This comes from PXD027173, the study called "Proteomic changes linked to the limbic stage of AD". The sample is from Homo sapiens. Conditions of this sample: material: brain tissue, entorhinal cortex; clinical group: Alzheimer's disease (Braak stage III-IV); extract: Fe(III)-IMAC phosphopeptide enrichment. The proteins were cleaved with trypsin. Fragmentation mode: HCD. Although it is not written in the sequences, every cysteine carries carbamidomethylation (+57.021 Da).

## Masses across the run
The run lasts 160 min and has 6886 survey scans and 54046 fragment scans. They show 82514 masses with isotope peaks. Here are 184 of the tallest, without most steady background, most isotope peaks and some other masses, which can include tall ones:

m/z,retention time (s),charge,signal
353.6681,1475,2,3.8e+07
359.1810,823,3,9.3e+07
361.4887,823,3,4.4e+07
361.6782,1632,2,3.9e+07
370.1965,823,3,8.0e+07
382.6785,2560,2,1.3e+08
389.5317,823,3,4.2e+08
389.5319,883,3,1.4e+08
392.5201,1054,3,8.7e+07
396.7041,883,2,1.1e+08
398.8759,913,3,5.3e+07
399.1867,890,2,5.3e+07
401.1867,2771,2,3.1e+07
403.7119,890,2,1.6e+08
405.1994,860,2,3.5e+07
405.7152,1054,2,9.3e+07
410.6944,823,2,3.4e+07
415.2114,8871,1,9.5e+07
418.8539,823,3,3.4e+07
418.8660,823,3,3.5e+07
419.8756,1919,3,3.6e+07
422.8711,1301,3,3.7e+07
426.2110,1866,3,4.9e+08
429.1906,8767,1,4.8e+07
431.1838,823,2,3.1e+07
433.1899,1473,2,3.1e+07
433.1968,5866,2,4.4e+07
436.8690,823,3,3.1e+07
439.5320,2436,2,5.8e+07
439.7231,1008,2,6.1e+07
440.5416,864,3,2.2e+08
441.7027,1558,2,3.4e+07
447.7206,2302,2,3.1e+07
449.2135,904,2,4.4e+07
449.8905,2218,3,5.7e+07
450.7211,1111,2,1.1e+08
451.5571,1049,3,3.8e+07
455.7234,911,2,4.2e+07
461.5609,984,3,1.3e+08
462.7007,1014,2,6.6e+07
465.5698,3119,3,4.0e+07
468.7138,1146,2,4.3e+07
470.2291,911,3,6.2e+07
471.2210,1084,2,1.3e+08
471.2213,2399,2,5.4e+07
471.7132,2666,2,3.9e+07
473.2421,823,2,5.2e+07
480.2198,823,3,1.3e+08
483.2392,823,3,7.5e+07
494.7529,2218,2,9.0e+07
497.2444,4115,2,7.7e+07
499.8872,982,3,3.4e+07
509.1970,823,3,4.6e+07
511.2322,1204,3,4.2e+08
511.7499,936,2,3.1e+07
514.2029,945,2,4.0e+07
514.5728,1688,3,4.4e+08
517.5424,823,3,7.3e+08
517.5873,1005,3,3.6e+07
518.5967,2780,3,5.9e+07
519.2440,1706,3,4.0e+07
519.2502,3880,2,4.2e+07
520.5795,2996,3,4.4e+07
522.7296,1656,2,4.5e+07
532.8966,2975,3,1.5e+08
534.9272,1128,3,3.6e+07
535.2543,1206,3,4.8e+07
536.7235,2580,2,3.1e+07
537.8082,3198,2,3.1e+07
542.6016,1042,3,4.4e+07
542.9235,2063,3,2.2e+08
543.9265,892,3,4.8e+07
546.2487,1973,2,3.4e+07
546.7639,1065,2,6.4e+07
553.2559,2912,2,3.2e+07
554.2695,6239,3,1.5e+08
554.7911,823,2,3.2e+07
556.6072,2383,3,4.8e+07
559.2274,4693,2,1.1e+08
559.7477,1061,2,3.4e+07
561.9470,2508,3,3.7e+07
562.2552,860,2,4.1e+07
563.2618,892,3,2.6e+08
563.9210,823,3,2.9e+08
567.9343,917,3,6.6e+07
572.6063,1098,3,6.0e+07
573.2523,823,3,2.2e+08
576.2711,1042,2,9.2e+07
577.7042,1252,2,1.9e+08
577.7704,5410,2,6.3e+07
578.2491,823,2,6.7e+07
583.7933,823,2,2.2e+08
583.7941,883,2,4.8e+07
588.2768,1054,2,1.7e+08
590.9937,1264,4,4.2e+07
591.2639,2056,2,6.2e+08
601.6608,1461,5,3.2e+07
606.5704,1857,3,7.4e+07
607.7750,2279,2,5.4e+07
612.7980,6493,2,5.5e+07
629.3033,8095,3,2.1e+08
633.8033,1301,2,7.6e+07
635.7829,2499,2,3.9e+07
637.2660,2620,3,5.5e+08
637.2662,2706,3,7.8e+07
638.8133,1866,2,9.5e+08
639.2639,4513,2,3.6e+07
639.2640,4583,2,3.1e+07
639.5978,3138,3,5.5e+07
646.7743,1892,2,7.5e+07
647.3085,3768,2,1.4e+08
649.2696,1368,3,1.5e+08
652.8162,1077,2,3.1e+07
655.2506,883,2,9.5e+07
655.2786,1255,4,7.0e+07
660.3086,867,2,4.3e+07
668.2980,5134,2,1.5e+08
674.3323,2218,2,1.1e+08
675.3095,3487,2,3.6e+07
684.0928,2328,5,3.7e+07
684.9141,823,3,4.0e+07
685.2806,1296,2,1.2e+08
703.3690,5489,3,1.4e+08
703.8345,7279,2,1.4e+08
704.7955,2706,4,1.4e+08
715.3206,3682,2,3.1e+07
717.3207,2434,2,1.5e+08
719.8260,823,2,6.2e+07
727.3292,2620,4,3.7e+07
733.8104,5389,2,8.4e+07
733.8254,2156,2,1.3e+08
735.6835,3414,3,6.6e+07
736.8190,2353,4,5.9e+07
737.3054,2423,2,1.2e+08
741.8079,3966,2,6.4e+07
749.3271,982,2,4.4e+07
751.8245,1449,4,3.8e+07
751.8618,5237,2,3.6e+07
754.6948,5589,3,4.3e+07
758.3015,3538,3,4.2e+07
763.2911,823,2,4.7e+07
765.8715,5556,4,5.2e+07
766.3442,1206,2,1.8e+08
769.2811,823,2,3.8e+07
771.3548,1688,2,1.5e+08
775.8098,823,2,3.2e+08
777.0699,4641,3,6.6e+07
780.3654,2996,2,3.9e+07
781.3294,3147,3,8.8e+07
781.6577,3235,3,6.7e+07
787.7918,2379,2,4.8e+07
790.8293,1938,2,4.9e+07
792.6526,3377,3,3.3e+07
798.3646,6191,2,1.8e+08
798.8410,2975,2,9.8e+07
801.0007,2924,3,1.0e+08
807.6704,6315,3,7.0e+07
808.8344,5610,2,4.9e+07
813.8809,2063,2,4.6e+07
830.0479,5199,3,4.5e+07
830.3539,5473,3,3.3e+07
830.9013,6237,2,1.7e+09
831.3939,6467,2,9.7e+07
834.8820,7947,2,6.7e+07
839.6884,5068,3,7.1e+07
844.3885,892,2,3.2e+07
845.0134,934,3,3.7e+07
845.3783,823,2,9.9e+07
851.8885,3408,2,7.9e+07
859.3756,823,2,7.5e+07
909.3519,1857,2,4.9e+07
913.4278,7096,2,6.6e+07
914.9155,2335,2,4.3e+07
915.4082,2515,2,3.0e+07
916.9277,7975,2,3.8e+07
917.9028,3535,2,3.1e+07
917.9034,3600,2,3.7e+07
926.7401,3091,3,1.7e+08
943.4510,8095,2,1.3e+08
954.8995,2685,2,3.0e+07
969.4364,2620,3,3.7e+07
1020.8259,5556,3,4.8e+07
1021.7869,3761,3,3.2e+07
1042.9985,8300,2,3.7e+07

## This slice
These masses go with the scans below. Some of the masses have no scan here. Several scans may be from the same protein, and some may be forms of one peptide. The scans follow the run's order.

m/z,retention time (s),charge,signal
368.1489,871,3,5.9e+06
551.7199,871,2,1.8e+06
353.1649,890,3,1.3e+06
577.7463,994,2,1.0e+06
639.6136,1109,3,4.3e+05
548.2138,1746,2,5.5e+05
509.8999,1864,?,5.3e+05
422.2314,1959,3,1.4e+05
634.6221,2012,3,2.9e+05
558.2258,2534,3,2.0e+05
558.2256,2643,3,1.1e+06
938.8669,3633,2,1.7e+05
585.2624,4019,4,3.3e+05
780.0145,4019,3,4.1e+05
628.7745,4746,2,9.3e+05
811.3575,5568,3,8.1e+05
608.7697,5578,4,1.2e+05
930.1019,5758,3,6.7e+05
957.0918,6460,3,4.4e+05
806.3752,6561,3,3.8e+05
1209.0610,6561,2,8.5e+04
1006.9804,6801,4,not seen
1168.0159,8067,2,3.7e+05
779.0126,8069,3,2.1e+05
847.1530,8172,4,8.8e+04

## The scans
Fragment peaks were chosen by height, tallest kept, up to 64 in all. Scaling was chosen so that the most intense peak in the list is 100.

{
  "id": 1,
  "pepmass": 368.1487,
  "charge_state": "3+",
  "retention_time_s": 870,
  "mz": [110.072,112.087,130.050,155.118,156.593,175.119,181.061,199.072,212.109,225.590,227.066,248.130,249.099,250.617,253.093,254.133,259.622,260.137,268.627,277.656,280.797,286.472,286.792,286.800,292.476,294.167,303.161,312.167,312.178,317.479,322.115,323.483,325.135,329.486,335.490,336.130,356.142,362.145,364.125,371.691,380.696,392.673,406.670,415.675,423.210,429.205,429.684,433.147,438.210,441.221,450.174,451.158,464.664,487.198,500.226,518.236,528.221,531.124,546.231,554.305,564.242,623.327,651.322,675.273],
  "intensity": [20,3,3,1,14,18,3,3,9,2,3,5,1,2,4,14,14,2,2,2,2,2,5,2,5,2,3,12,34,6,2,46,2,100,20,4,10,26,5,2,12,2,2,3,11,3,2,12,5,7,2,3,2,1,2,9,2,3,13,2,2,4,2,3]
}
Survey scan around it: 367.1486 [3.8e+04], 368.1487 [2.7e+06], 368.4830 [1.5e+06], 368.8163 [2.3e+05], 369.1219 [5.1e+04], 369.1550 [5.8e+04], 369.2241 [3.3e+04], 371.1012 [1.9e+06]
Ion assignments: 175.119 = y1 +R, 312.178 = y2 +H, 156.593 = y2²⁺, 441.221 = y3 +E, 554.305 = y4 +L, 277.656 = y4²⁺, 429.684 = y6²⁺ +HS[Phospho], 286.792 = y6³⁺, 487.198 = y7²⁺ +D, 325.135 = y7³⁺, 464.664 = b7²⁺, 294.167 = y2-H2O, 423.210 = y3-H2O, 212.109 = y3-H2O²⁺, 623.327 = y5-H3PO4, 312.167 = y5-H3PO4²⁺, 380.696 = y6-H3PO4²⁺, 438.210 = y7-H3PO4²⁺, 227.066 = b2-H2O, 364.125 = b3-H2O, 451.158 = b4-H3PO4, 531.124 = b4-H2O, 564.242 = b5-H3PO4, 415.675 = b7-H3PO4²⁺, 335.490 = precursor-H3PO4³⁺, 362.145 = precursor-H2O³⁺, 253.093 = int DH, 110.072 = imm(H), 112.087 = imm(R-NH3)
Candidate peptides: {"EDHS[Phospho]LEHR": "99%"}
From: Gamma-aminobutyric acid receptor-associated protein-like 2 (GABARAPL2, P60520)

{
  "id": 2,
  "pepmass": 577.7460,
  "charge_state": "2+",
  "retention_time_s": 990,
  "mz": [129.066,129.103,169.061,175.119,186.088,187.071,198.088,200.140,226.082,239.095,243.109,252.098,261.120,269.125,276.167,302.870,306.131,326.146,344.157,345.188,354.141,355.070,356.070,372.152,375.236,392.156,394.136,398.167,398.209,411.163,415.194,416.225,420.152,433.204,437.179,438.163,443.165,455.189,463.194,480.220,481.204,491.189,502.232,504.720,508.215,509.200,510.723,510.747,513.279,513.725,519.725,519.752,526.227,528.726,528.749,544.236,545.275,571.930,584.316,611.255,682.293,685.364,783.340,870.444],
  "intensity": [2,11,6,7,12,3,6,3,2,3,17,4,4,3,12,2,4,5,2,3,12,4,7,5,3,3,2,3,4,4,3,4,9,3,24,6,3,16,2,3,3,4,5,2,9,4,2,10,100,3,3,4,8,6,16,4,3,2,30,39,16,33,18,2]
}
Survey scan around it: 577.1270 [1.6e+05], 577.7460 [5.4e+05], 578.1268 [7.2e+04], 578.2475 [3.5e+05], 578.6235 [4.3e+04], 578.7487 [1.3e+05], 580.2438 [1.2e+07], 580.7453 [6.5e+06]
Ion assignments: 175.119 = y1 +R, 276.167 = y2 +T, 443.165 = y3 +S[Phospho], 611.255 = y5 +PA, 306.131 = y5²⁺, 682.293 = y6 +A, 783.340 = y7 +T, 187.071 = b2 +EG, 372.152 = b4 +GQ, 544.236 = b6 +TA, 345.188 = y3-H3PO4, 416.225 = y4-H3PO4, 513.279 = y5-H3PO4, 584.316 = y6-H3PO4, 685.364 = y7-H3PO4, 870.444 = y9-H3PO4, 169.061 = b2-H2O, 226.082 = b3-H2O, 354.141 = b4-H2O, 455.189 = b5-H2O, 526.227 = b6-H2O, 344.157 = a4, 186.088 = int GQ, 243.109 = int GGQ
Candidate peptides: {"EGGQTAPAS[Phospho]TR": "95%"}
From: Gelsolin (GSN, P06396)

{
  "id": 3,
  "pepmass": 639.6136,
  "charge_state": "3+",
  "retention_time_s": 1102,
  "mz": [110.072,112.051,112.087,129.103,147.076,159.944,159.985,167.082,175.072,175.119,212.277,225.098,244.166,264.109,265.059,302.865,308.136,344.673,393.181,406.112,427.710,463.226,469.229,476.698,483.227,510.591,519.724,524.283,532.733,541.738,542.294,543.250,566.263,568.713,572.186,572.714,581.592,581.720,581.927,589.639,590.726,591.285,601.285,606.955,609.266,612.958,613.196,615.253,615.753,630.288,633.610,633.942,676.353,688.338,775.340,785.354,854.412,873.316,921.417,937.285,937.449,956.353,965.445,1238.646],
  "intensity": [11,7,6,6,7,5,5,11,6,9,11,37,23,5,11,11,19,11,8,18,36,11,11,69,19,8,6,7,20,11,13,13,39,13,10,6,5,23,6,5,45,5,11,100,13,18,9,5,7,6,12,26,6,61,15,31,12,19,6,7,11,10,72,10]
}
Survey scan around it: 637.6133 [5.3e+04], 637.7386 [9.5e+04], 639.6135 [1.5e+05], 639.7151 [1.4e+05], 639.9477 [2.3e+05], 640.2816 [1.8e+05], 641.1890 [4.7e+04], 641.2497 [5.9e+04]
Ion assignments: 175.119 = y1 +R, 463.226 = y4 +SSN, 591.285 = y5 +Q, 688.338 = y6 +P, 344.673 = y6²⁺, 476.698 = y8²⁺ +PS[Phospho], 543.250 = y14³⁺, 581.592 = y15³⁺ +D, 175.072 = b2 +SS, 630.288 = b6, 965.445 = b9 +PTH, 483.227 = b9²⁺, 615.253 = b11²⁺ +PS[Phospho], 854.412 = y8-H3PO4, 427.710 = y8-H3PO4²⁺, 566.263 = b11-H3PO4²⁺, 147.076 = a2, 937.449 = a9, 606.955 = precursor-H3PO4³⁺, 633.610 = precursor-H2O³⁺, 633.942 = precursor-NH3³⁺, 265.059 = int PS[Phospho], 110.072 = imm(H), 112.087 = imm(R-NH3), 581.927 = y15³⁺ isotope, 615.753 = b11²⁺ isotope
Candidate peptides: {"SSDSPRPTHPS[Phospho]PQSSNR": "90%"}
From: Calmodulin-regulated spectrin-associated protein 2 (CAMSAP2, Q08AD1)

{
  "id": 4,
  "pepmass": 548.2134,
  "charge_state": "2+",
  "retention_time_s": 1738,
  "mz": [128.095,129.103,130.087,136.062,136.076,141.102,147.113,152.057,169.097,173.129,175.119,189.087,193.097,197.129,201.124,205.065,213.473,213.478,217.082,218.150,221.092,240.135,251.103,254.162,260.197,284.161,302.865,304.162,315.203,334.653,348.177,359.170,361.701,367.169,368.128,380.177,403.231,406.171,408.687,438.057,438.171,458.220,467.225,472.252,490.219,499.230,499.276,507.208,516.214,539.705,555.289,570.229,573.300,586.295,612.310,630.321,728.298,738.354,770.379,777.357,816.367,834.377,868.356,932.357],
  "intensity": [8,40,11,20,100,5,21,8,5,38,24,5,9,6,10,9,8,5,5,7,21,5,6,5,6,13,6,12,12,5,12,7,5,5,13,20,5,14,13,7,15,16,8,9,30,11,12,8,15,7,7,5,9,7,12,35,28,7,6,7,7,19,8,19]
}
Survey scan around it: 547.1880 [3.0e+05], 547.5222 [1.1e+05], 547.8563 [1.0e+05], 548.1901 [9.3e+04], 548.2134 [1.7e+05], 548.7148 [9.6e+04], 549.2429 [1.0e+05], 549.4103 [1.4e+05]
Ion assignments: 175.119 = y1 +R, 304.162 = y2 +E, 403.231 = y3 +V, 570.229 = y4 +S[Phospho], 728.298 = y6 +GT, 438.171 = y7²⁺ +M[Oxidation], 932.357 = y8 +G, 221.092 = b2 +YG, 368.128 = b3 +M[Oxidation], 472.252 = y4-H3PO4, 573.300 = y5-H3PO4, 630.321 = y6-H3PO4, 777.357 = y7-H3PO4, 406.171 = y7-CH4SO²⁺, 834.377 = y8-H3PO4, 868.356 = y8-CH4SO, 193.097 = a2, 499.230 = precursor-H3PO4²⁺, 516.214 = precursor-CH4SO²⁺, 539.705 = precursor-NH3²⁺, 205.065 = int GM[Oxidation], 136.076 = imm(Y)
Candidate peptides: {"YGM[Oxidation]GTS[Phospho]VER": "98%"}
From: Pyruvate dehydrogenase E1 component subunit alpha, somatic form, mitochondrial (PDHA1, P08559)

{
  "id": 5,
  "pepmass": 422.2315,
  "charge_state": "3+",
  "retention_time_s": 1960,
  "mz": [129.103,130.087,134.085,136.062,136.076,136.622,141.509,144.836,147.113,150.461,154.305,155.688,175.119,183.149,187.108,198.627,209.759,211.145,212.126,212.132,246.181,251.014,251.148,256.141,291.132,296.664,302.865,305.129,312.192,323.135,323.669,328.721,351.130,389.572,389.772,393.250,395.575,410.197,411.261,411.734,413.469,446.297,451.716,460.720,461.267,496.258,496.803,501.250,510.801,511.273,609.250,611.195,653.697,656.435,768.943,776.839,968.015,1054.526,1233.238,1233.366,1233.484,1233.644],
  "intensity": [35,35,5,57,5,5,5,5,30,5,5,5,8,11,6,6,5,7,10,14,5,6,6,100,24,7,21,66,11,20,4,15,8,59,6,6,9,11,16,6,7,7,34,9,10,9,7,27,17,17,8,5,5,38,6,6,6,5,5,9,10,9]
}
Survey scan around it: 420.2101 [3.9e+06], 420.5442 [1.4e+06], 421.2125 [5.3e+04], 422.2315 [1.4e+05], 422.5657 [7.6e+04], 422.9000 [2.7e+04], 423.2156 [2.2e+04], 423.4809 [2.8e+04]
Ion assignments: 147.113 = y1 +K, 246.181 = y2 +V, 446.297 = y4 +TV, 656.435 = y6 +PI, 328.721 = y6²⁺, 609.250 = b4, 305.129 = b4²⁺, 410.197 = b6²⁺ +PI, 460.720 = b7²⁺ +T, 129.103 = y1-H2O, 130.087 = y1-NH3, 511.273 = b4-H3PO4, 256.141 = b4-H3PO4²⁺, 411.734 = b7-H3PO4²⁺, 451.716 = b7-H2O²⁺, 461.267 = b8-H3PO4²⁺, 501.250 = b8-H2O²⁺, 510.801 = b9-H3PO4²⁺, 389.572 = precursor-H3PO4³⁺, 183.149 = int PI-CO, 211.145 = int PI, 312.192 = int PIT, 411.261 = int PITV
Candidate peptides: {"DRRT[Phospho]PITVVK": "99%"}
From: Gelsolin (GSN, P06396)

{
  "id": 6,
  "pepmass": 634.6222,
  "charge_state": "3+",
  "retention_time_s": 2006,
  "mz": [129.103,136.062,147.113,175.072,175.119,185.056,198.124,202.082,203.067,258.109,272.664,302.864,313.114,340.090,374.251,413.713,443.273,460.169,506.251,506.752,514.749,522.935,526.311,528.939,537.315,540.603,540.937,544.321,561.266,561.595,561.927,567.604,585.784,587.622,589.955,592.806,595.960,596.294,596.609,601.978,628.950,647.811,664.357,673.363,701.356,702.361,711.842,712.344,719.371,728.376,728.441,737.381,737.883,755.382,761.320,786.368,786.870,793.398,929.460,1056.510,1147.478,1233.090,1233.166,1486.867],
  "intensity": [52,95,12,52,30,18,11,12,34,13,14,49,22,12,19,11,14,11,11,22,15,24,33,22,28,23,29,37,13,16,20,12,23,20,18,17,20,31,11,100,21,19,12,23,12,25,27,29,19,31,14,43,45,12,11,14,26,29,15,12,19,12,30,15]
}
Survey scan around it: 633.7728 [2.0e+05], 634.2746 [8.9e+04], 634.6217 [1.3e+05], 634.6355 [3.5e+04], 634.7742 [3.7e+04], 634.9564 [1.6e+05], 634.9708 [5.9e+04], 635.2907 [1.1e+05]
Ion assignments: 175.119 = y1 +R, 374.251 = y3 +AK, 755.382 = y6 +LTS[Phospho], 413.713 = y7²⁺ +A, 1056.510 = y9 +TE, 592.806 = y10²⁺ +K, 786.368 = y13²⁺ +EEE, 203.067 = b2 +DS, 460.169 = b4 +QE, 1147.478 = b10, 443.273 = y4-H3PO4, 544.321 = y5-H3PO4, 272.664 = y5-H3PO4²⁺, 728.441 = y7-H3PO4, 185.056 = b2-H2O, 313.114 = b3-H2O, 175.072 = a2, 628.950 = precursor-NH3³⁺, 340.090 = int TS[Phospho]A, 786.870 = y13²⁺ isotope
Candidate peptides: {"DSQEEEKTEALTS[Phospho]AKR": "98%"}
From: Gelsolin (GSN, P06396)

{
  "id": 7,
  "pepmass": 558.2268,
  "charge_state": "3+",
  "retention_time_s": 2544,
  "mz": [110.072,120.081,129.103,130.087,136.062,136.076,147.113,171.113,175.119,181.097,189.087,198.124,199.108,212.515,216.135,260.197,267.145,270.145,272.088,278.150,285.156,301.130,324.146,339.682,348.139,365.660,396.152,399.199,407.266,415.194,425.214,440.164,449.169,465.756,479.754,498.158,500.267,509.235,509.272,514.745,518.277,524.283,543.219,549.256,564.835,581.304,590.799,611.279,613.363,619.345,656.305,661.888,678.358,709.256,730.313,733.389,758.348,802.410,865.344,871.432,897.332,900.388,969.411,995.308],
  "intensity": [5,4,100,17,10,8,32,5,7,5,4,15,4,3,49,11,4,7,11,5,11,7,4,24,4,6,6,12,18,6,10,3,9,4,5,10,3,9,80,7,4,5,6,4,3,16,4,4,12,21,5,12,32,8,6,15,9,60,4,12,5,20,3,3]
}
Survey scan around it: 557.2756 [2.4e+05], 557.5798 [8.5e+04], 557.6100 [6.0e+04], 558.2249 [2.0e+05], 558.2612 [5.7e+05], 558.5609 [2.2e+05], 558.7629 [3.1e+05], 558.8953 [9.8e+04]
Ion assignments: 175.119 = y1 +R, 425.214 = y3 +SY, 524.283 = y4 +V, 581.304 = y5 +G, 678.358 = y6 +P, 339.682 = y6²⁺, 301.130 = b2 +YH, 995.308 = b8, 498.158 = b8²⁺, 348.139 = b6-H3PO4²⁺, 897.332 = b8-H3PO4, 449.169 = b8-H3PO4²⁺, 110.072 = imm(H), 136.076 = imm(Y)
Candidate peptides: {"YHGHS[Phospho]MSDPGVSYR": "90%", "YHGHSMS[Phospho]DPGVSYR": "10%"}
Positional isomers that this scan does not fully resolve.
From: Pyruvate dehydrogenase E1 component subunit alpha, somatic form, mitochondrial (PDHA1, P08559) (or a close relative)

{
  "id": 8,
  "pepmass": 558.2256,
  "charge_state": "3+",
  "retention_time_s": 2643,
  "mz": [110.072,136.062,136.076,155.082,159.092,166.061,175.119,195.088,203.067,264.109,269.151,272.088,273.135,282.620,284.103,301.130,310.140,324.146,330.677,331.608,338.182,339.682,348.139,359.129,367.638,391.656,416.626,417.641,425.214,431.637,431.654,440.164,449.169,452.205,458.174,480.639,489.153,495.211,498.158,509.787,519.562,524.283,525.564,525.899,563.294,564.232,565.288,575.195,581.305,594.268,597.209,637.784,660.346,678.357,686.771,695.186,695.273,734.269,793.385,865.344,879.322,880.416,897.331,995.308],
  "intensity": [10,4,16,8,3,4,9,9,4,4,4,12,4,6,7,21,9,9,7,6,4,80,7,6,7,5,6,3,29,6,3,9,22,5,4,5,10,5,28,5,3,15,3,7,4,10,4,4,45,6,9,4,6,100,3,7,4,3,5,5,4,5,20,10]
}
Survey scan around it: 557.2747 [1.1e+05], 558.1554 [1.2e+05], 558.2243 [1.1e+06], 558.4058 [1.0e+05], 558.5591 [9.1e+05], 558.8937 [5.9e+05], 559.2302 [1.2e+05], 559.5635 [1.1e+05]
Same precursor as scan 7, but 2 min later. Recurring here: that scan's b8, b8²⁺, y1, y3, y4, y5, y6 and y6²⁺.
Ion assignments: 175.119 = y1 +R, 338.182 = y2 +Y, 425.214 = y3 +S, 524.283 = y4 +V, 581.305 = y5 +G, 678.357 = y6 +P, 339.682 = y6²⁺, 793.385 = y7 +D, 880.416 = y8 +S, 686.771 = y12²⁺, 301.130 = b2 +YH, 495.211 = b4 +GH, 331.608 = b5²⁺ +S[Phospho], 995.308 = b8 +MSD, 498.158 = b8²⁺, 575.195 = b10²⁺ +PG, 563.294 = y5-H2O, 660.346 = y6-H2O, 330.677 = y6-H2O²⁺, 637.784 = y12-H3PO4²⁺, 564.232 = b5-H3PO4, 282.620 = b5-H3PO4²⁺, 695.273 = b6-H3PO4, 348.139 = b6-H3PO4²⁺, 391.656 = b7-H3PO4²⁺, 431.637 = b7-H2O²⁺, 897.331 = b8-H3PO4, 449.169 = b8-H3PO4²⁺, 489.153 = b8-H2O²⁺, 273.135 = a2, 525.564 = precursor-H3PO4³⁺, 155.082 = int PG, 195.088 = int HG, 203.067 = int SD, 110.072 = imm(H), 136.076 = imm(Y)
Candidate peptides: {"YHGHS[Phospho]MSDPGVSYR": "99%"}
From: Pyruvate dehydrogenase E1 component subunit alpha, somatic form, mitochondrial (PDHA1, P08559) (or a close relative)

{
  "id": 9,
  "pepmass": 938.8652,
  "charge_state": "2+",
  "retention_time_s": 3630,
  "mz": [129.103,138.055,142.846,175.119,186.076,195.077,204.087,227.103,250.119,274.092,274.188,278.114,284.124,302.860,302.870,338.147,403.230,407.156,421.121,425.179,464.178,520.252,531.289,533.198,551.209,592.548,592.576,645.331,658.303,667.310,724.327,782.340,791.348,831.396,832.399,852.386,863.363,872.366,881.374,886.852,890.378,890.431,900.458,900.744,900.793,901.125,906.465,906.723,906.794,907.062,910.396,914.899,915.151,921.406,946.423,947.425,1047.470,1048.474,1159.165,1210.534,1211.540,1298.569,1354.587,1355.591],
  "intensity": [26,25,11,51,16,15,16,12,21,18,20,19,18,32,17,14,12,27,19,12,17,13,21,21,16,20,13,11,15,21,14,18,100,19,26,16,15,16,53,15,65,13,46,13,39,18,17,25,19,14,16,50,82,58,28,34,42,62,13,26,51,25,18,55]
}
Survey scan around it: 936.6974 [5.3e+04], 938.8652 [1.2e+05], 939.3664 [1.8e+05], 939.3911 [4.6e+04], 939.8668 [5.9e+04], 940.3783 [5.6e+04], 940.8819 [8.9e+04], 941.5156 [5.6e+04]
Ion assignments: 175.119 = y1 +R, 274.188 = y2 +V, 403.230 = y3 +E, 531.289 = y4 +Q, 645.331 = y5 +N, 831.396 = y7 +DA, 946.423 = y8 +D, 1047.470 = y9 +T, 1210.534 = y10 +Y, 1354.587 = y12 +GS
Candidate peptides: {"ES[Phospho]PEGSYTDDANQEVR": "98%"}
From: Formin-binding protein 1-like (FNBP1L, Q5T0N5)

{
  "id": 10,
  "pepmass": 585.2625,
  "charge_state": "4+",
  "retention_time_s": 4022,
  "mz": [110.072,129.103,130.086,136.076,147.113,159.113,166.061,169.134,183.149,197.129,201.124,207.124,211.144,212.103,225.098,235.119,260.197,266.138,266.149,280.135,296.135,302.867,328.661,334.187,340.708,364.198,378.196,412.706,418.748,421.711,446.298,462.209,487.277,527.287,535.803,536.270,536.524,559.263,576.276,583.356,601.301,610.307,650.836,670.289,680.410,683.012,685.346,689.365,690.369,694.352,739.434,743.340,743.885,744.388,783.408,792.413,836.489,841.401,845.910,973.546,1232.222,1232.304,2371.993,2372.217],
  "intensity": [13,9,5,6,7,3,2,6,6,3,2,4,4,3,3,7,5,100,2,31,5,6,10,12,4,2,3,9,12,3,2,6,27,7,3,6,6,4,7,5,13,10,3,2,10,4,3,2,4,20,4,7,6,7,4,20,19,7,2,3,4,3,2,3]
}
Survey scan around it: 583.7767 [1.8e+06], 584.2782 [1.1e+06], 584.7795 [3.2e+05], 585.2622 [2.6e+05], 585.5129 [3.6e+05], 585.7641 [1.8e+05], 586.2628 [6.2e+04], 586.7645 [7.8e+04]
Ion assignments: 147.113 = y1 +K, 260.197 = y2 +L, 446.298 = y4 +SV, 583.356 = y5 +H, 680.410 = y6 +P, 340.708 = y6²⁺, 743.340 = y13²⁺, 841.401 = y15²⁺ +PV, 225.098 = b2 +HS, 296.135 = b3 +A, 129.103 = y1-H2O, 130.086 = y1-NH3, 601.301 = y11-H3PO4²⁺, 650.836 = y12-H3PO4²⁺, 694.352 = y13-H3PO4²⁺, 743.885 = y14-H3PO4²⁺, 792.413 = y15-H3PO4²⁺, 462.209 = b5-H3PO4, 559.263 = b6-H3PO4, 280.135 = b6-H3PO4²⁺, 328.661 = b7-H3PO4²⁺, 378.196 = b8-H3PO4²⁺, 421.711 = b9-H3PO4²⁺, 110.072 = imm(H), 744.388 = y14-H3PO4²⁺ isotope
Candidate peptides: {"HSAPS[Phospho]PPVSVGS[Phospho]EEHPHSVLK": "98%"}
From: Purine-rich element-binding protein gamma (PURG, Q9UJV8)

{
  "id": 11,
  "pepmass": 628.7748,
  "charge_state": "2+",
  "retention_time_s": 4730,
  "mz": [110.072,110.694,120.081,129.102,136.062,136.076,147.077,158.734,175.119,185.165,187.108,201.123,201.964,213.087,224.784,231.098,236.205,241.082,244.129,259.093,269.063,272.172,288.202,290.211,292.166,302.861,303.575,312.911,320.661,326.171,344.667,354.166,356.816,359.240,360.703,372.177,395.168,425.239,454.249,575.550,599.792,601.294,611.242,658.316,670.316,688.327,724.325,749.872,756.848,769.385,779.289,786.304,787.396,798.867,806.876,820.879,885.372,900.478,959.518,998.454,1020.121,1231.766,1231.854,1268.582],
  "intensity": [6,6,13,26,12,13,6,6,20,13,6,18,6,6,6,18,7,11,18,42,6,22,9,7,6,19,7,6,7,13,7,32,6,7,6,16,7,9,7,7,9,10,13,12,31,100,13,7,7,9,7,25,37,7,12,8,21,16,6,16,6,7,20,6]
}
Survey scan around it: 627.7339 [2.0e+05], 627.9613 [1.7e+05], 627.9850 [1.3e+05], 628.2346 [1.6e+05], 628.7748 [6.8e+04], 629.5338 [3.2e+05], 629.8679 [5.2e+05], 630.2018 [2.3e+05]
Ion assignments: 175.119 = y1 +R, 288.202 = y2 +L, 786.304 = y6, 885.372 = y7 +V, 998.454 = y8 +L, 259.093 = b2 +EE, 372.177 = b3 +L, 601.294 = y5-H3PO4, 688.327 = y6-H3PO4, 344.667 = y6-H3PO4²⁺, 787.396 = y7-H3PO4, 900.478 = y8-H3PO4, 241.082 = b2-H2O, 354.166 = b3-H2O, 231.098 = a2, 187.108 = int VS
Candidate peptides: {"EELVSS[Phospho]DELR": "95%"}
From: Oxidation resistance protein 1 (OXR1, Q8N573)

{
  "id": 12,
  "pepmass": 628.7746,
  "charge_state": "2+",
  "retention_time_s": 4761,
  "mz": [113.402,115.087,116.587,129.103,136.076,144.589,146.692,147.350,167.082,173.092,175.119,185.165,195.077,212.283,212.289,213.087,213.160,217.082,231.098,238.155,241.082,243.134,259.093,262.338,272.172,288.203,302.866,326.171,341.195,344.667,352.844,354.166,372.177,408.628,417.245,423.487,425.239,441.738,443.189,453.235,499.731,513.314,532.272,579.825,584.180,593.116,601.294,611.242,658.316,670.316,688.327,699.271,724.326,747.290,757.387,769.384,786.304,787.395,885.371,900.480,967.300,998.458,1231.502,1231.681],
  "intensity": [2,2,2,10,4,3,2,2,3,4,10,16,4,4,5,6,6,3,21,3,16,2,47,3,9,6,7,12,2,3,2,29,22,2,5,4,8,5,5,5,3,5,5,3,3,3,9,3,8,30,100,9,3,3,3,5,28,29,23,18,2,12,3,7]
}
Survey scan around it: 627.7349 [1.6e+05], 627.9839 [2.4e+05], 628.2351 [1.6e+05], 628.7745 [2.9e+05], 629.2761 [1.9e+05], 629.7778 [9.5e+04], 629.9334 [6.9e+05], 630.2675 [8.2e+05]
Same precursor as scan 11. Shared peaks include scan 11's b2, b3, y1, y2, y6, y7 and y8.
Ion assignments: 175.119 = y1 +R, 288.203 = y2 +L, 417.245 = y3 +E, 532.272 = y4 +D, 699.271 = y5 +S[Phospho], 786.304 = y6 +S, 885.371 = y7 +V, 443.189 = y7²⁺, 998.458 = y8 +L, 499.731 = y8²⁺, 259.093 = b2 +EE, 372.177 = b3 +L, 601.294 = y5-H3PO4, 688.327 = y6-H3PO4, 344.667 = y6-H3PO4²⁺, 787.395 = y7-H3PO4, 900.480 = y8-H3PO4, 241.082 = b2-H2O, 354.166 = b3-H2O, 453.235 = b4-H2O, 231.098 = a2, 185.165 = int LV-CO, 213.160 = int LV, 243.134 = int EL
Candidate peptides: {"EELVSS[Phospho]DELR": "99%"}
From: Oxidation resistance protein 1 (OXR1, Q8N573)

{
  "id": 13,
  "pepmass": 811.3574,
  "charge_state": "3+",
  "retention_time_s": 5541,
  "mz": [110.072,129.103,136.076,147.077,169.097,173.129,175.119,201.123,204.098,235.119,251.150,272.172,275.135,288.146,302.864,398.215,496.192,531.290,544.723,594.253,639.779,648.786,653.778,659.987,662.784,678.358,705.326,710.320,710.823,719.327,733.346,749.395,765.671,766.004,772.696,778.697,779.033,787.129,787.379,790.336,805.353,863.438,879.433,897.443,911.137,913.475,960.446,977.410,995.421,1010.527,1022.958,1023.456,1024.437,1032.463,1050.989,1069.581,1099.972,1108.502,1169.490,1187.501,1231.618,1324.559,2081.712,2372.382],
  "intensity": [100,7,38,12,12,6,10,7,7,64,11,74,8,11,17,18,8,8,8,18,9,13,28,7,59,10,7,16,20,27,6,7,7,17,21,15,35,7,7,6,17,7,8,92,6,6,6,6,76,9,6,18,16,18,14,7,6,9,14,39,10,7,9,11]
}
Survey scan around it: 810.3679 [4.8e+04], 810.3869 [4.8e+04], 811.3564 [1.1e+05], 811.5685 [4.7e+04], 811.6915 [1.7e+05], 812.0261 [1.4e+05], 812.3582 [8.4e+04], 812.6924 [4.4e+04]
Ion assignments: 175.119 = y1 +R, 272.172 = y2 +P, 496.192 = y4 +GS[Phospho], 995.421 = y9, 1108.502 = y10 +I, 765.671 = y20³⁺, 235.119 = b2 +HP, 790.336 = b7, 1024.437 = b9 +YA, 1187.501 = b10 +Y, 594.253 = b10²⁺, 1324.559 = b11 +H, 662.784 = b11²⁺, 719.327 = b12²⁺ +I, 398.215 = y4-H3PO4, 897.443 = y9-H3PO4, 977.410 = y9-H2O, 1010.527 = y10-H3PO4, 288.146 = b3-H2O, 1169.490 = b10-H2O, 653.778 = b11-H2O²⁺, 710.320 = b12-H2O²⁺, 778.697 = precursor-H3PO4³⁺, 805.353 = precursor-H2O³⁺, 169.097 = int PA, 173.129 = int SL-CO, 201.123 = int SL, 251.150 = int HI, 110.072 = imm(H), 136.076 = imm(Y), 710.823 = b12-H2O²⁺ isotope, 766.004 = y20³⁺ isotope, 779.033 = precursor-H3PO4³⁺ isotope
Candidate peptides: {"HPAEEPEYAYHIPSSLDGS[Phospho]PR": "90%"}
From: Adhesion G protein-coupled receptor A1 (ADGRA1, Q86SQ6)

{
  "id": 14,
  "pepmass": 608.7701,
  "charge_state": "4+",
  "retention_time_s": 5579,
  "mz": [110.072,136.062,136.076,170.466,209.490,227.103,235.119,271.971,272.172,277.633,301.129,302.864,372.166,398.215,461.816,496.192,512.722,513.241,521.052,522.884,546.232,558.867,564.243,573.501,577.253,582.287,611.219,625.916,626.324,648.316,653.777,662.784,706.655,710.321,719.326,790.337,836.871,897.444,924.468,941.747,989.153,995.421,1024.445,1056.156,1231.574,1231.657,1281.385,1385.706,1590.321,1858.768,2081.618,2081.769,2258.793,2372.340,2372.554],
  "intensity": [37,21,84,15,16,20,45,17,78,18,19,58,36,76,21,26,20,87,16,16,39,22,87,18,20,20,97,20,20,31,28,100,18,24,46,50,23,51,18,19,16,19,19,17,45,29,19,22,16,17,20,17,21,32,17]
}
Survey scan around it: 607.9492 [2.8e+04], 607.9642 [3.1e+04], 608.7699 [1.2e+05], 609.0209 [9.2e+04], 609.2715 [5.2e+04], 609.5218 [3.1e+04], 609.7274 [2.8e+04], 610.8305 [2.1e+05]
The same neutral mass as scan 13, at another charge. The peaks in common include that scan's b2, b7, b9, b11²⁺, b12²⁺, y2, y4 and y9.
Ion assignments: 272.172 = y2 +PR, 496.192 = y4 +GS[Phospho], 611.219 = y5 +D, 995.421 = y9, 235.119 = b2 +HP, 564.243 = b5 +AEE, 790.337 = b7 +PE, 1024.445 = b9 +YA, 512.722 = b9²⁺, 662.784 = b11²⁺ +YH, 719.326 = b12²⁺ +I, 398.215 = y4-H3PO4, 513.241 = y5-H3PO4, 626.324 = y6-H3PO4, 897.444 = y9-H3PO4, 546.232 = b5-H2O, 653.777 = b11-H2O²⁺, 710.321 = b12-H2O²⁺, 227.103 = int EP, 301.129 = int YH, 372.166 = int AYH, 110.072 = imm(H), 136.076 = imm(Y)
Candidate peptides: {"HPAEEPEYAYHIPSSLDGS[Phospho]PR": "99%"}
From: Adhesion G protein-coupled receptor A1 (ADGRA1, Q86SQ6)

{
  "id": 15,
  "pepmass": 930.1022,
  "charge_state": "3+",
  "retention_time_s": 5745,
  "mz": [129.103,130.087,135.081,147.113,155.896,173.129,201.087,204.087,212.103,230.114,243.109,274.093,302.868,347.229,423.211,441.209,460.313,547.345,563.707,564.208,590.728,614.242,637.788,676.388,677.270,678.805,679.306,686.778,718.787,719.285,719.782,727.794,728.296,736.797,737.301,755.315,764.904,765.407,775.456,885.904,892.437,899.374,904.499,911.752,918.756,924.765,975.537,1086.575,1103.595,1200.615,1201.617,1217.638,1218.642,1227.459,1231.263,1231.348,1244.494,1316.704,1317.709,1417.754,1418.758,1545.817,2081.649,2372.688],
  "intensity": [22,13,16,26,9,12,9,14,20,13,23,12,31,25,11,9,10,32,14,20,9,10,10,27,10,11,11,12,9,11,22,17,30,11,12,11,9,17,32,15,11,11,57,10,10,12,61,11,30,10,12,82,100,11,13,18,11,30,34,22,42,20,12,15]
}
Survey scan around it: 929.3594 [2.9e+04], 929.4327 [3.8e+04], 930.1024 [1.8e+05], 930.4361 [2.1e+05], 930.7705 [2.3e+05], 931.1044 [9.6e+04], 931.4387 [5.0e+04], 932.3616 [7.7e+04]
Ion assignments: 147.113 = y1 +K, 347.229 = y3 +TV, 460.313 = y4 +L, 547.345 = y5 +S, 676.388 = y6 +E, 775.456 = y7 +V, 904.499 = y8 +E, 975.537 = y9 +A, 1103.595 = y10 +Q, 1217.638 = y11 +N, 1316.704 = y12 +V, 1417.754 = y13 +T, 1545.817 = y14 +Q, 736.797 = b14²⁺, 129.103 = y1-H2O, 130.087 = y1-NH3, 1086.575 = y10-NH3, 1200.615 = y11-NH3, 764.904 = y14-NH3²⁺, 441.209 = b4-H3PO4, 563.707 = b11-H2O²⁺, 677.270 = b13-H2O²⁺, 727.794 = b14-H2O²⁺, 201.087 = int AE, 212.103 = int QT-H2O, 230.114 = int QT, 243.109 = int NQ, 737.301 = b14²⁺ isotope, 765.407 = y14-NH3²⁺ isotope, 1201.617 = y11-NH3 isotope, 1218.642 = y11 isotope, 1317.709 = y12 isotope
Candidate peptides: {"QDKS[Phospho]SGASSESVQTVNQAEVESLTVK": "30%", "QDKSS[Phospho]GASSESVQTVNQAEVESLTVK": "30%", "QDKSSGAS[Phospho]SESVQTVNQAEVESLTVK": "15%", "QDKSSGASS[Phospho]ESVQTVNQAEVESLTVK": "10%"}
Positional isomers that this scan does not fully resolve.
From: Oxidation resistance protein 1 (OXR1, Q8N573)

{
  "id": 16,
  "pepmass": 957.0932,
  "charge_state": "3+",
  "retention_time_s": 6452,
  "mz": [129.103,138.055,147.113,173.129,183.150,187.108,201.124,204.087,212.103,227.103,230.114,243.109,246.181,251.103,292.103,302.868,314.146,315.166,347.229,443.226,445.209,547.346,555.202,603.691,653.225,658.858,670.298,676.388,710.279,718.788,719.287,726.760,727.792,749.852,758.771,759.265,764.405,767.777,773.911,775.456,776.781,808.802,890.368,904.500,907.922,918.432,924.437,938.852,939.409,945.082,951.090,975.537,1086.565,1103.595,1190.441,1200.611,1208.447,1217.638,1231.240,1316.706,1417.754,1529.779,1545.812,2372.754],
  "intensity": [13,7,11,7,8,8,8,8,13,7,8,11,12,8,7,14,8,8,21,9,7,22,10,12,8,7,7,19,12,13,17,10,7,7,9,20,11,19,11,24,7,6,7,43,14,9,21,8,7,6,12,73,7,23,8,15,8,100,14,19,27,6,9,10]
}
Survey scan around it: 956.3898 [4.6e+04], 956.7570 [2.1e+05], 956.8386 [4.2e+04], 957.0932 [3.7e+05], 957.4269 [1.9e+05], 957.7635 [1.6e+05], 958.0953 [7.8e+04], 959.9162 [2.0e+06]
Ion assignments: 147.113 = y1 +K, 246.181 = y2 +V, 347.229 = y3 +T, 547.346 = y5 +SL, 676.388 = y6 +E, 775.456 = y7 +V, 904.500 = y8 +E, 975.537 = y9 +A, 1103.595 = y10 +Q, 1217.638 = y11 +N, 1316.706 = y12 +V, 658.858 = y12²⁺, 1417.754 = y13 +T, 1545.812 = y14 +Q, 230.114 = b4²⁺, 776.781 = b14²⁺, 129.103 = y1-H2O, 1086.565 = y10-NH3, 1200.611 = y11-NH3, 764.405 = y14-H2O²⁺, 603.691 = b11-H2O²⁺, 653.225 = b12-H2O²⁺, 727.792 = b14-H3PO4²⁺, 767.777 = b14-H2O²⁺, 938.852 = b17-NH3²⁺, 951.090 = precursor-NH3³⁺, 173.129 = int TV-CO, 201.124 = int TV, 243.109 = int NQ, 314.146 = int NQA, 315.166 = int TVN, 443.226 = int QTVN
Candidate peptides: {"QDKSS[Phospho]GASSES[Phospho]VQTVNQAEVESLTVK at M+1": "10%", "QDKS[Phospho]SGASSES[Phospho]VQTVNQAEVESLTVK at M+1": "10%", "QDKS[Phospho]S[Phospho]GASSESVQTVNQAEVESLTVK at M+1": "10%", "QDKSS[Phospho]GASS[Phospho]ESVQTVNQAEVESLTVK at M+1": "10%"}
Positional isomers that this scan does not fully resolve.
From: Oxidation resistance protein 1 (OXR1, Q8N573), if the peptide is right

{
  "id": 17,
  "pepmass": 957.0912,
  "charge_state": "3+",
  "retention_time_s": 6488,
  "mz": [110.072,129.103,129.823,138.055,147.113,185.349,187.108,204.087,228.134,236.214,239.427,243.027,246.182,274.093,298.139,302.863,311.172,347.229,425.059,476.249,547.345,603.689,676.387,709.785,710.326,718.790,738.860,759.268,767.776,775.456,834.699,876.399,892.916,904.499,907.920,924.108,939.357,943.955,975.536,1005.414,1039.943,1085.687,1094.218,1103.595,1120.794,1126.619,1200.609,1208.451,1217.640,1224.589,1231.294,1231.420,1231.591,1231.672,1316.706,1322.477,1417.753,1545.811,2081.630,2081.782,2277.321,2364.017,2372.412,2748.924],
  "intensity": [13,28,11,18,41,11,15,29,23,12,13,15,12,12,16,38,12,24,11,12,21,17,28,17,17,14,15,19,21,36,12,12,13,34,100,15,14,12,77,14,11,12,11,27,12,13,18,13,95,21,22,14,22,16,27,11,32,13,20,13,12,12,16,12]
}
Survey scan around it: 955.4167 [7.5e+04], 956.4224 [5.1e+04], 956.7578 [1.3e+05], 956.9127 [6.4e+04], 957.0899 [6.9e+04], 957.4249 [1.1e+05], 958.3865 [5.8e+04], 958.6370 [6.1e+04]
Ion assignments: 147.113 = y1 +K, 246.182 = y2 +V, 347.229 = y3 +T, 547.345 = y5 +SL, 676.387 = y6 +E, 775.456 = y7 +V, 904.499 = y8 +E, 975.536 = y9 +A, 1103.595 = y10 +Q, 1217.640 = y11 +N, 1316.706 = y12 +V, 1417.753 = y13 +T, 1545.811 = y14 +Q, 129.103 = y1-H2O, 1200.609 = y11-NH3, 603.689 = b11-H2O²⁺, 767.776 = b14-H2O²⁺
Candidate peptides: {"QDKS[Phospho]SGASSES[Phospho]VQTVNQAEVESLTVK at M+1": "15%", "QDKS[Phospho]S[Phospho]GASSESVQTVNQAEVESLTVK at M+1": "15%", "QDKSS[Phospho]GASSES[Phospho]VQTVNQAEVESLTVK at M+1": "10%", "QDKS[Phospho]SGAS[Phospho]SESVQTVNQAEVESLTVK at M+1": "10%"}
Positional isomers that this scan does not fully resolve.
From: Oxidation resistance protein 1 (OXR1, Q8N573), if the peptide is right

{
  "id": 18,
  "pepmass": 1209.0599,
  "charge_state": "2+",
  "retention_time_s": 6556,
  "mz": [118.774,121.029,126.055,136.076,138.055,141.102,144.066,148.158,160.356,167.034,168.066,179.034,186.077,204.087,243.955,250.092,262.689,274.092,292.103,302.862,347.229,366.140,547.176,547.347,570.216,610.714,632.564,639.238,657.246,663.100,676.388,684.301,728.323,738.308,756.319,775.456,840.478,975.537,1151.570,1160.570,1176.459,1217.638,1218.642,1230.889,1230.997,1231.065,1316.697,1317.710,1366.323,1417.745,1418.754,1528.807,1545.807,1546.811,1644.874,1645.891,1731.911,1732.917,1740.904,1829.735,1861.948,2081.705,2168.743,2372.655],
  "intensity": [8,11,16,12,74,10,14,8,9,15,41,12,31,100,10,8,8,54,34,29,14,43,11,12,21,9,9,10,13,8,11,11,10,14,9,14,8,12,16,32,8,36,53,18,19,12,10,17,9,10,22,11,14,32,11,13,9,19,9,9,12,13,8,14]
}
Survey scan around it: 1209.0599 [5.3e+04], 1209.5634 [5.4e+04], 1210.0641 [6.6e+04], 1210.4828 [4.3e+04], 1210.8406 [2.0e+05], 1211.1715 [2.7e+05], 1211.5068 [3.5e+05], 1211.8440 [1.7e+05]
Ion assignments: 347.229 = y3 +TVK, 547.347 = y5 +SL, 676.388 = y6 +E, 775.456 = y7 +V, 975.537 = y9 +AE, 1217.638 = y11 +NQ, 1316.697 = y12 +V, 1417.745 = y13 +T, 1545.807 = y14 +Q, 1644.874 = y15 +V, 1731.911 = y16 +S, 1218.642 = y11 isotope, 1645.891 = y15 isotope
Candidate peptides: {"S[Phospho]SGASSESVQTVNQAEVESLTVK": "70%", "SSGAS[Phospho]SESVQTVNQAEVESLTVK": "10%"}
Positional isomers that this scan does not fully resolve.
From: Oxidation resistance protein 1 (OXR1, Q8N573), if the peptide is right

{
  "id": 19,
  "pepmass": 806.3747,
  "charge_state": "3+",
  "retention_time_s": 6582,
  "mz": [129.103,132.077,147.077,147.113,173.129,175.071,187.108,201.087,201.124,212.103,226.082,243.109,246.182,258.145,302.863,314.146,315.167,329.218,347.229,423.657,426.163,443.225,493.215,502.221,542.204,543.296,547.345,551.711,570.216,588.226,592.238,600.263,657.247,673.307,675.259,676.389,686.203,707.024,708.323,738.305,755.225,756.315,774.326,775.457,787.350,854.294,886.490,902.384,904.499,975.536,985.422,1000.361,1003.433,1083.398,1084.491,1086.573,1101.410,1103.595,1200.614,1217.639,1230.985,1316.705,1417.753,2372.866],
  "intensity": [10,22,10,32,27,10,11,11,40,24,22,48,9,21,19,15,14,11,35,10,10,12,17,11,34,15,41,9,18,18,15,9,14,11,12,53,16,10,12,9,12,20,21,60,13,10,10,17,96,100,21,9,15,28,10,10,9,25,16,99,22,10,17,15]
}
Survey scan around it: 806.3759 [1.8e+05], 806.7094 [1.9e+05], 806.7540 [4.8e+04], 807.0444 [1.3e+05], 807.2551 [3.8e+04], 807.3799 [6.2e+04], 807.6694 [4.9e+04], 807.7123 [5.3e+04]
Ion assignments: 147.113 = y1 +K, 246.182 = y2 +V, 347.229 = y3 +T, 547.345 = y5 +SL, 676.389 = y6 +E, 775.457 = y7 +V, 904.499 = y8 +E, 975.536 = y9 +A, 1103.595 = y10 +Q, 1217.639 = y11 +N, 1316.705 = y12 +V, 1417.753 = y13 +T, 175.071 = b2 +SS, 686.203 = b7, 1000.361 = b10 +SVQ, 1101.410 = b11 +T, 129.103 = y1-H2O, 329.218 = y3-H2O, 886.490 = y8-H2O, 1086.573 = y10-NH3, 543.296 = y10-H2O²⁺, 1200.614 = y11-NH3, 588.226 = b7-H3PO4, 675.259 = b8-H3PO4, 755.225 = b8-H2O, 774.326 = b9-H3PO4, 854.294 = b9-H2O, 902.384 = b10-H3PO4, 1003.433 = b11-H3PO4, 1083.398 = b11-H2O, 147.077 = a2, 173.129 = int TV-CO, 187.108 = int SV, 201.087 = int AE, 201.124 = int TV, 243.109 = int NQ, 314.146 = int NQA, 315.167 = int SVQ, 443.225 = int QTVN
Candidate peptides: {"SSGAS[Phospho]SESVQTVNQAEVESLTVK": "65%", "SSGASS[Phospho]ESVQTVNQAEVESLTVK": "25%", "SS[Phospho]GASSESVQTVNQAEVESLTVK": "5%"}
Positional isomers that this scan does not fully resolve.
From: Oxidation resistance protein 1 (OXR1, Q8N573)

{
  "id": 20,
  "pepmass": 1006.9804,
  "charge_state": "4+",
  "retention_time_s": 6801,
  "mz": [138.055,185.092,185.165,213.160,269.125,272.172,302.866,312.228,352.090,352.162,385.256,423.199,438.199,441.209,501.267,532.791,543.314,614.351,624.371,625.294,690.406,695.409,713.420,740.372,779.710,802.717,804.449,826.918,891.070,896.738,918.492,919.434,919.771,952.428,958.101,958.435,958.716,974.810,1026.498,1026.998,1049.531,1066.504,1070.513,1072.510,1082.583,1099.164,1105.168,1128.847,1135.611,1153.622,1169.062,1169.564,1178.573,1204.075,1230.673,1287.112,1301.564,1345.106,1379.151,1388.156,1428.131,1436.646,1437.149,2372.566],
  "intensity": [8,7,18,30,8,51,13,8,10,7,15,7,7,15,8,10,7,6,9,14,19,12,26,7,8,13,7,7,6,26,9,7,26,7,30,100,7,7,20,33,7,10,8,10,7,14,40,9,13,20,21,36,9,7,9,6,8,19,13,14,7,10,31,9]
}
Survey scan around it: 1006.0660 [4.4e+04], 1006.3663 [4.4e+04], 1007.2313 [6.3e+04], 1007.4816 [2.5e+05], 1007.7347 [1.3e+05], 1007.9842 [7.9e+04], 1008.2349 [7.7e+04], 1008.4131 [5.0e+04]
Ion assignments: 272.172 = y2 +PR, 385.256 = y3 +I, 690.406 = y6 +PHA, 804.449 = y7 +N, 918.492 = y8 +N, 1049.531 = y9 +M, 1178.573 = y10 +E, 740.372 = y13²⁺ +TSL, 1026.498 = y19²⁺, 1169.062 = y22²⁺ +PTS, 779.710 = y22³⁺, 896.738 = y25³⁺ +PSS[Phospho], 1436.646 = y27²⁺ +PS, 958.101 = y27³⁺, 213.160 = b2 +IV, 312.228 = b3 +V, 543.314 = b6 +GSS, 713.420 = b8 +VA, 1082.583 = b12, 1153.622 = b13 +A, 1428.131 = y27-NH3²⁺, 624.371 = b7-H2O, 695.409 = b8-H2O, 1135.611 = b13-H2O, 185.165 = a2, 185.092 = int PS, 269.125 = int PGN, 352.090 = int PSS[Phospho], 441.209 = int PGNTA, 1026.998 = y19²⁺ isotope, 1169.564 = y22²⁺ isotope, 1437.149 = y27²⁺ isotope
Candidate peptides: {"IVVGSSVAPGNTAPSPSS[Phospho]PTSPTSDATTSLEMNNPHAIPR": "45%", "IVVGSSVAPGNTAPS[Phospho]PSSPTSPTSDATTSLEMNNPHAIPR": "35%", "IVVGSSVAPGNTAPSPS[Phospho]SPTSPTSDATTSLEMNNPHAIPR": "10%"}
Positional isomers that this scan does not fully resolve.
From: Protein numb homolog (NUMB, P49757)

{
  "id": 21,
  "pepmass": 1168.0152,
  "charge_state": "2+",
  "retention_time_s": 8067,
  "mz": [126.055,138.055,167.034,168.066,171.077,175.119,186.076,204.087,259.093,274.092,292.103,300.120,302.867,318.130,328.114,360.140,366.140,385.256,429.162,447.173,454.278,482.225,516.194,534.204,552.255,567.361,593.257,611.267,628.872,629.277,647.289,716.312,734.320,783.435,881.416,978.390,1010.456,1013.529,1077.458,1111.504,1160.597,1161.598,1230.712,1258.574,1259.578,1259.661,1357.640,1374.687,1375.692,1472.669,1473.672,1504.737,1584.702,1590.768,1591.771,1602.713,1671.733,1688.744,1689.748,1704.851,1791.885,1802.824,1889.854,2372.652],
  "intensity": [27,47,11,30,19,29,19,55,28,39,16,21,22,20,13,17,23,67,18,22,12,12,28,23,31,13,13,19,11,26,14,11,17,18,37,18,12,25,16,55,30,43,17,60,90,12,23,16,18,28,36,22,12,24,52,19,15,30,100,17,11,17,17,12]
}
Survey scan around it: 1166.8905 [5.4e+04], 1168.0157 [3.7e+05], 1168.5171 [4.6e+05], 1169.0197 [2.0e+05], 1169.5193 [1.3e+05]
Ion assignments: 175.119 = y1 +R, 385.256 = y3 +PI, 552.255 = y4 +S[Phospho], 881.416 = y7 +SEL, 1010.456 = y8 +E, 1111.504 = y9 +T, 1258.574 = y10 +F, 1357.640 = y11 +V, 1472.669 = y12 +D, 1688.744 = y14 +SE, 318.130 = b3 +STE, 447.173 = b4 +E, 534.204 = b5 +S, 647.289 = b6 +L, 734.320 = b7 +S, 978.390 = b9 +ED, 1077.458 = b10 +V, 454.278 = y4-H3PO4, 567.361 = y5-H3PO4, 783.435 = y7-H3PO4, 1013.529 = y9-H3PO4, 1160.597 = y10-H3PO4, 1259.661 = y11-H3PO4, 1374.687 = y12-H3PO4, 1590.768 = y14-H3PO4, 171.077 = b2-H2O, 300.120 = b3-H2O, 429.162 = b4-H2O, 516.194 = b5-H2O, 629.277 = b6-H2O, 716.312 = b7-H2O, 259.093 = int EE, 360.140 = int TEE, 1161.598 = y10-H3PO4 isotope, 1259.578 = y10 isotope, 1375.692 = y12-H3PO4 isotope, 1473.672 = y12 isotope
Candidate peptides: {"STEESLSEDVFTESELS[Phospho]PIR": "99%"}
From: Oxidation resistance protein 1 (OXR1, Q8N573)

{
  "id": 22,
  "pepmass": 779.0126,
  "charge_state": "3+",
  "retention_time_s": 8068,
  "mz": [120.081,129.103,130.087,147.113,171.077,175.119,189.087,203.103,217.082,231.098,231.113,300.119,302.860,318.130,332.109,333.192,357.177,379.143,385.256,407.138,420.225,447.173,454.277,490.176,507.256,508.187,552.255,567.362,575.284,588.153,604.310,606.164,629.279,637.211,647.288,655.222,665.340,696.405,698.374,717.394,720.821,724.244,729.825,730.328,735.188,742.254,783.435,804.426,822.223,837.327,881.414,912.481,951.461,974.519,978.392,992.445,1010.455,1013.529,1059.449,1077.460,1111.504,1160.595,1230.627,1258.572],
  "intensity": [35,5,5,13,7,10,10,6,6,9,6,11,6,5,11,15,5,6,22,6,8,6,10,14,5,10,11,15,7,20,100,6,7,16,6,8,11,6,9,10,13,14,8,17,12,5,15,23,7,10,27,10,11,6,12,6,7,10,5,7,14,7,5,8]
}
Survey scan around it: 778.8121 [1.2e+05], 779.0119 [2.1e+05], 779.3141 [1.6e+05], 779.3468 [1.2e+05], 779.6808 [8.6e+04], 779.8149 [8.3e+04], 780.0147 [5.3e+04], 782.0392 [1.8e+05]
Same neutral mass as scan 21, in a different charge state and at about the same time. The peaks in common include scan 21's b10, y1, y3, y4, y7, y8, y9 and y10.
Ion assignments: 175.119 = y1 +R, 385.256 = y3 +PI, 552.255 = y4 +S[Phospho], 665.340 = y5 +L, 881.414 = y7 +SE, 1010.455 = y8 +E, 1111.504 = y9 +T, 1258.572 = y10 +F, 189.087 = b2 +ST, 318.130 = b3 +E, 447.173 = b4 +E, 647.288 = b6 +SL, 978.392 = b9 +SED, 1077.460 = b10 +V, 454.277 = y4-H3PO4, 567.362 = y5-H3PO4, 696.405 = y6-H3PO4, 783.435 = y7-H3PO4, 912.481 = y8-H3PO4, 992.445 = y8-H2O, 1013.529 = y9-H3PO4, 1160.595 = y10-H3PO4, 171.077 = b2-H2O, 300.119 = b3-H2O, 629.279 = b6-H2O, 1059.449 = b10-H2O, 203.103 = int TE-CO, 217.082 = int ES, 231.098 = int TE, 332.109 = int SED, 120.081 = imm(F)
Candidate peptides: {"STEESLSEDVFTESELS[Phospho]PIR": "99%"}
From: Oxidation resistance protein 1 (OXR1, Q8N573)

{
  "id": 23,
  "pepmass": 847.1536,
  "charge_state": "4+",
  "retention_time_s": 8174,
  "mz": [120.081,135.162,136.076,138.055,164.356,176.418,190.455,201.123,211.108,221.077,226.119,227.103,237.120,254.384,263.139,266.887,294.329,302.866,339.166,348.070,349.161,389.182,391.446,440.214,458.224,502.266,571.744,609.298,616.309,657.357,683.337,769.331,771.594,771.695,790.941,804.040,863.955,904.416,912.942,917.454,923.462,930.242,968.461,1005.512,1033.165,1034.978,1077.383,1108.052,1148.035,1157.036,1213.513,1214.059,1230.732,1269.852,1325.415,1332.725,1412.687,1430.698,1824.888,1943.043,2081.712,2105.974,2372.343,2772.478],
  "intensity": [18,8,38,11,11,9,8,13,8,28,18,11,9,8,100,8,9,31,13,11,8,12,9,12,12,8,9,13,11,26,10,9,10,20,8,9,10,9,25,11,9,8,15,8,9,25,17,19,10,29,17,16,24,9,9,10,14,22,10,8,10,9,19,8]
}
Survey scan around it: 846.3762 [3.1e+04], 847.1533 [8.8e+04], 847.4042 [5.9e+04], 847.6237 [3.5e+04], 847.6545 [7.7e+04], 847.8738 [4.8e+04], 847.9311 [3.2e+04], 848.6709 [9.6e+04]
Ion assignments: 657.357 = y6, 1824.888 = y16, 912.942 = y16²⁺, 1034.978 = y18²⁺ +DE, 1157.036 = y20²⁺ +PF, 771.695 = y20³⁺, 1214.059 = y21²⁺ +N, 458.224 = b4, 683.337 = b6 +PQ, 863.955 = y16-H3PO4²⁺, 968.461 = y17-H2O²⁺, 1108.052 = y20-H3PO4²⁺, 1148.035 = y20-H2O²⁺, 211.108 = b2-H2O, 339.166 = b3-H2O, 440.214 = b4-H2O, 201.123 = a2, 389.182 = int PQY, 502.266 = int PQYL, 616.309 = int PQYLN, 120.081 = imm(F), 136.076 = imm(Y)
Candidate peptides: {"EVQTPQYLNPFDEPEAFVTIKDS[Phospho]PPQSTK": "75%", "EVQTPQYLNPFDEPEAFVT[Phospho]IKDSPPQSTK": "15%"}
Positional isomers that this scan does not fully resolve.
From: EH domain-binding protein 1 (EHBP1, Q8NDI1)

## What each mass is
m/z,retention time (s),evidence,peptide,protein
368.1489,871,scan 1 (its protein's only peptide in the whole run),EDHS[Phospho]LEHR,GABARAPL2 (rests on one peptide)
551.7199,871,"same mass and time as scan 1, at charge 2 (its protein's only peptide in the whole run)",EDHS[Phospho]LEHR,GABARAPL2 (rests on one peptide)
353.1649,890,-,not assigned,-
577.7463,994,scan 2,EGGQTAPAS[Phospho]TR,GSN
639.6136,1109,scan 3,SSDSPRPTHPS[Phospho]PQSSNR,CAMSAP2
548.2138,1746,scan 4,YGM[Oxidation]GTS[Phospho]VER,PDHA1
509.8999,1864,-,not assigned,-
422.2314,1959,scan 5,DRRT[Phospho]PITVVK,GSN
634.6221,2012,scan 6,DSQEEEKTEALTS[Phospho]AKR,GSN
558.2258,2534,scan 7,YHGHS[Phospho]MSDPGVSYR (site uncertain),PDHA1 (or a close relative)
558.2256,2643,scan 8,YHGHS[Phospho]MSDPGVSYR,PDHA1 (or a close relative)
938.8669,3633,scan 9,ES[Phospho]PEGSYTDDANQEVR,FNBP1L
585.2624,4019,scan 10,HSAPS[Phospho]PPVSVGS[Phospho]EEHPHSVLK,PURG
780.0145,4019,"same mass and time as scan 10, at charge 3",HSAPS[Phospho]PPVSVGS[Phospho]EEHPHSVLK,PURG
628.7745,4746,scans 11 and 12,EELVSS[Phospho]DELR,OXR1
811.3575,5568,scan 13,HPAEEPEYAYHIPSSLDGS[Phospho]PR,ADGRA1
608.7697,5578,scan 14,HPAEEPEYAYHIPSSLDGS[Phospho]PR,ADGRA1
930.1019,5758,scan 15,QDKS[Phospho]SGASSESVQTVNQAEVESLTVK (site uncertain),OXR1
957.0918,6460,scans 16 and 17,QDKS[Phospho]SGASSES[Phospho]VQTVNQAEVESLTVK at M+1 (only a guess),"OXR1, if the peptide is right"
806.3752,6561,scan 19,SSGAS[Phospho]SESVQTVNQAEVESLTVK (site uncertain),OXR1
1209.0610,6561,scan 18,S[Phospho]SGASSESVQTVNQAEVESLTVK (uncertain),"OXR1, if the peptide is right"
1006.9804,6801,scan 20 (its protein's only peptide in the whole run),IVVGSSVAPGNTAPSPSS[Phospho]PTSPTSDATTSLEMNNPHAIPR (site uncertain),NUMB (rests on one peptide)
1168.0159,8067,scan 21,STEESLSEDVFTESELS[Phospho]PIR,OXR1
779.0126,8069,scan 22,STEESLSEDVFTESELS[Phospho]PIR,OXR1
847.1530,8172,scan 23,EVQTPQYLNPFDEPEAFVTIKDS[Phospho]PPQSTK (site uncertain),EHBP1

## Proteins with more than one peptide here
- Scans 2, 5 and 6: 3 peptides of Gelsolin (GSN, P06396). These scans cover residues 554-564, 714-729 and 739-748 of its 782 residues.
- Scans 4, 7 and 8: 2 peptides of Pyruvate dehydrogenase E1 component subunit alpha, somatic form, mitochondrial (PDHA1, P08559). These scans cover residues 227-235 and 289-302 of its 390 residues. 1 of the peptides could also come from a close relative.
- Scans 11, 12, 15, 19, 21 and 22: 4 peptides of Oxidation resistance protein 1 (OXR1, Q8N573). These scans cover residues 330-385 of its 874 residues. Scans 16, 17 and 18 may belong here too.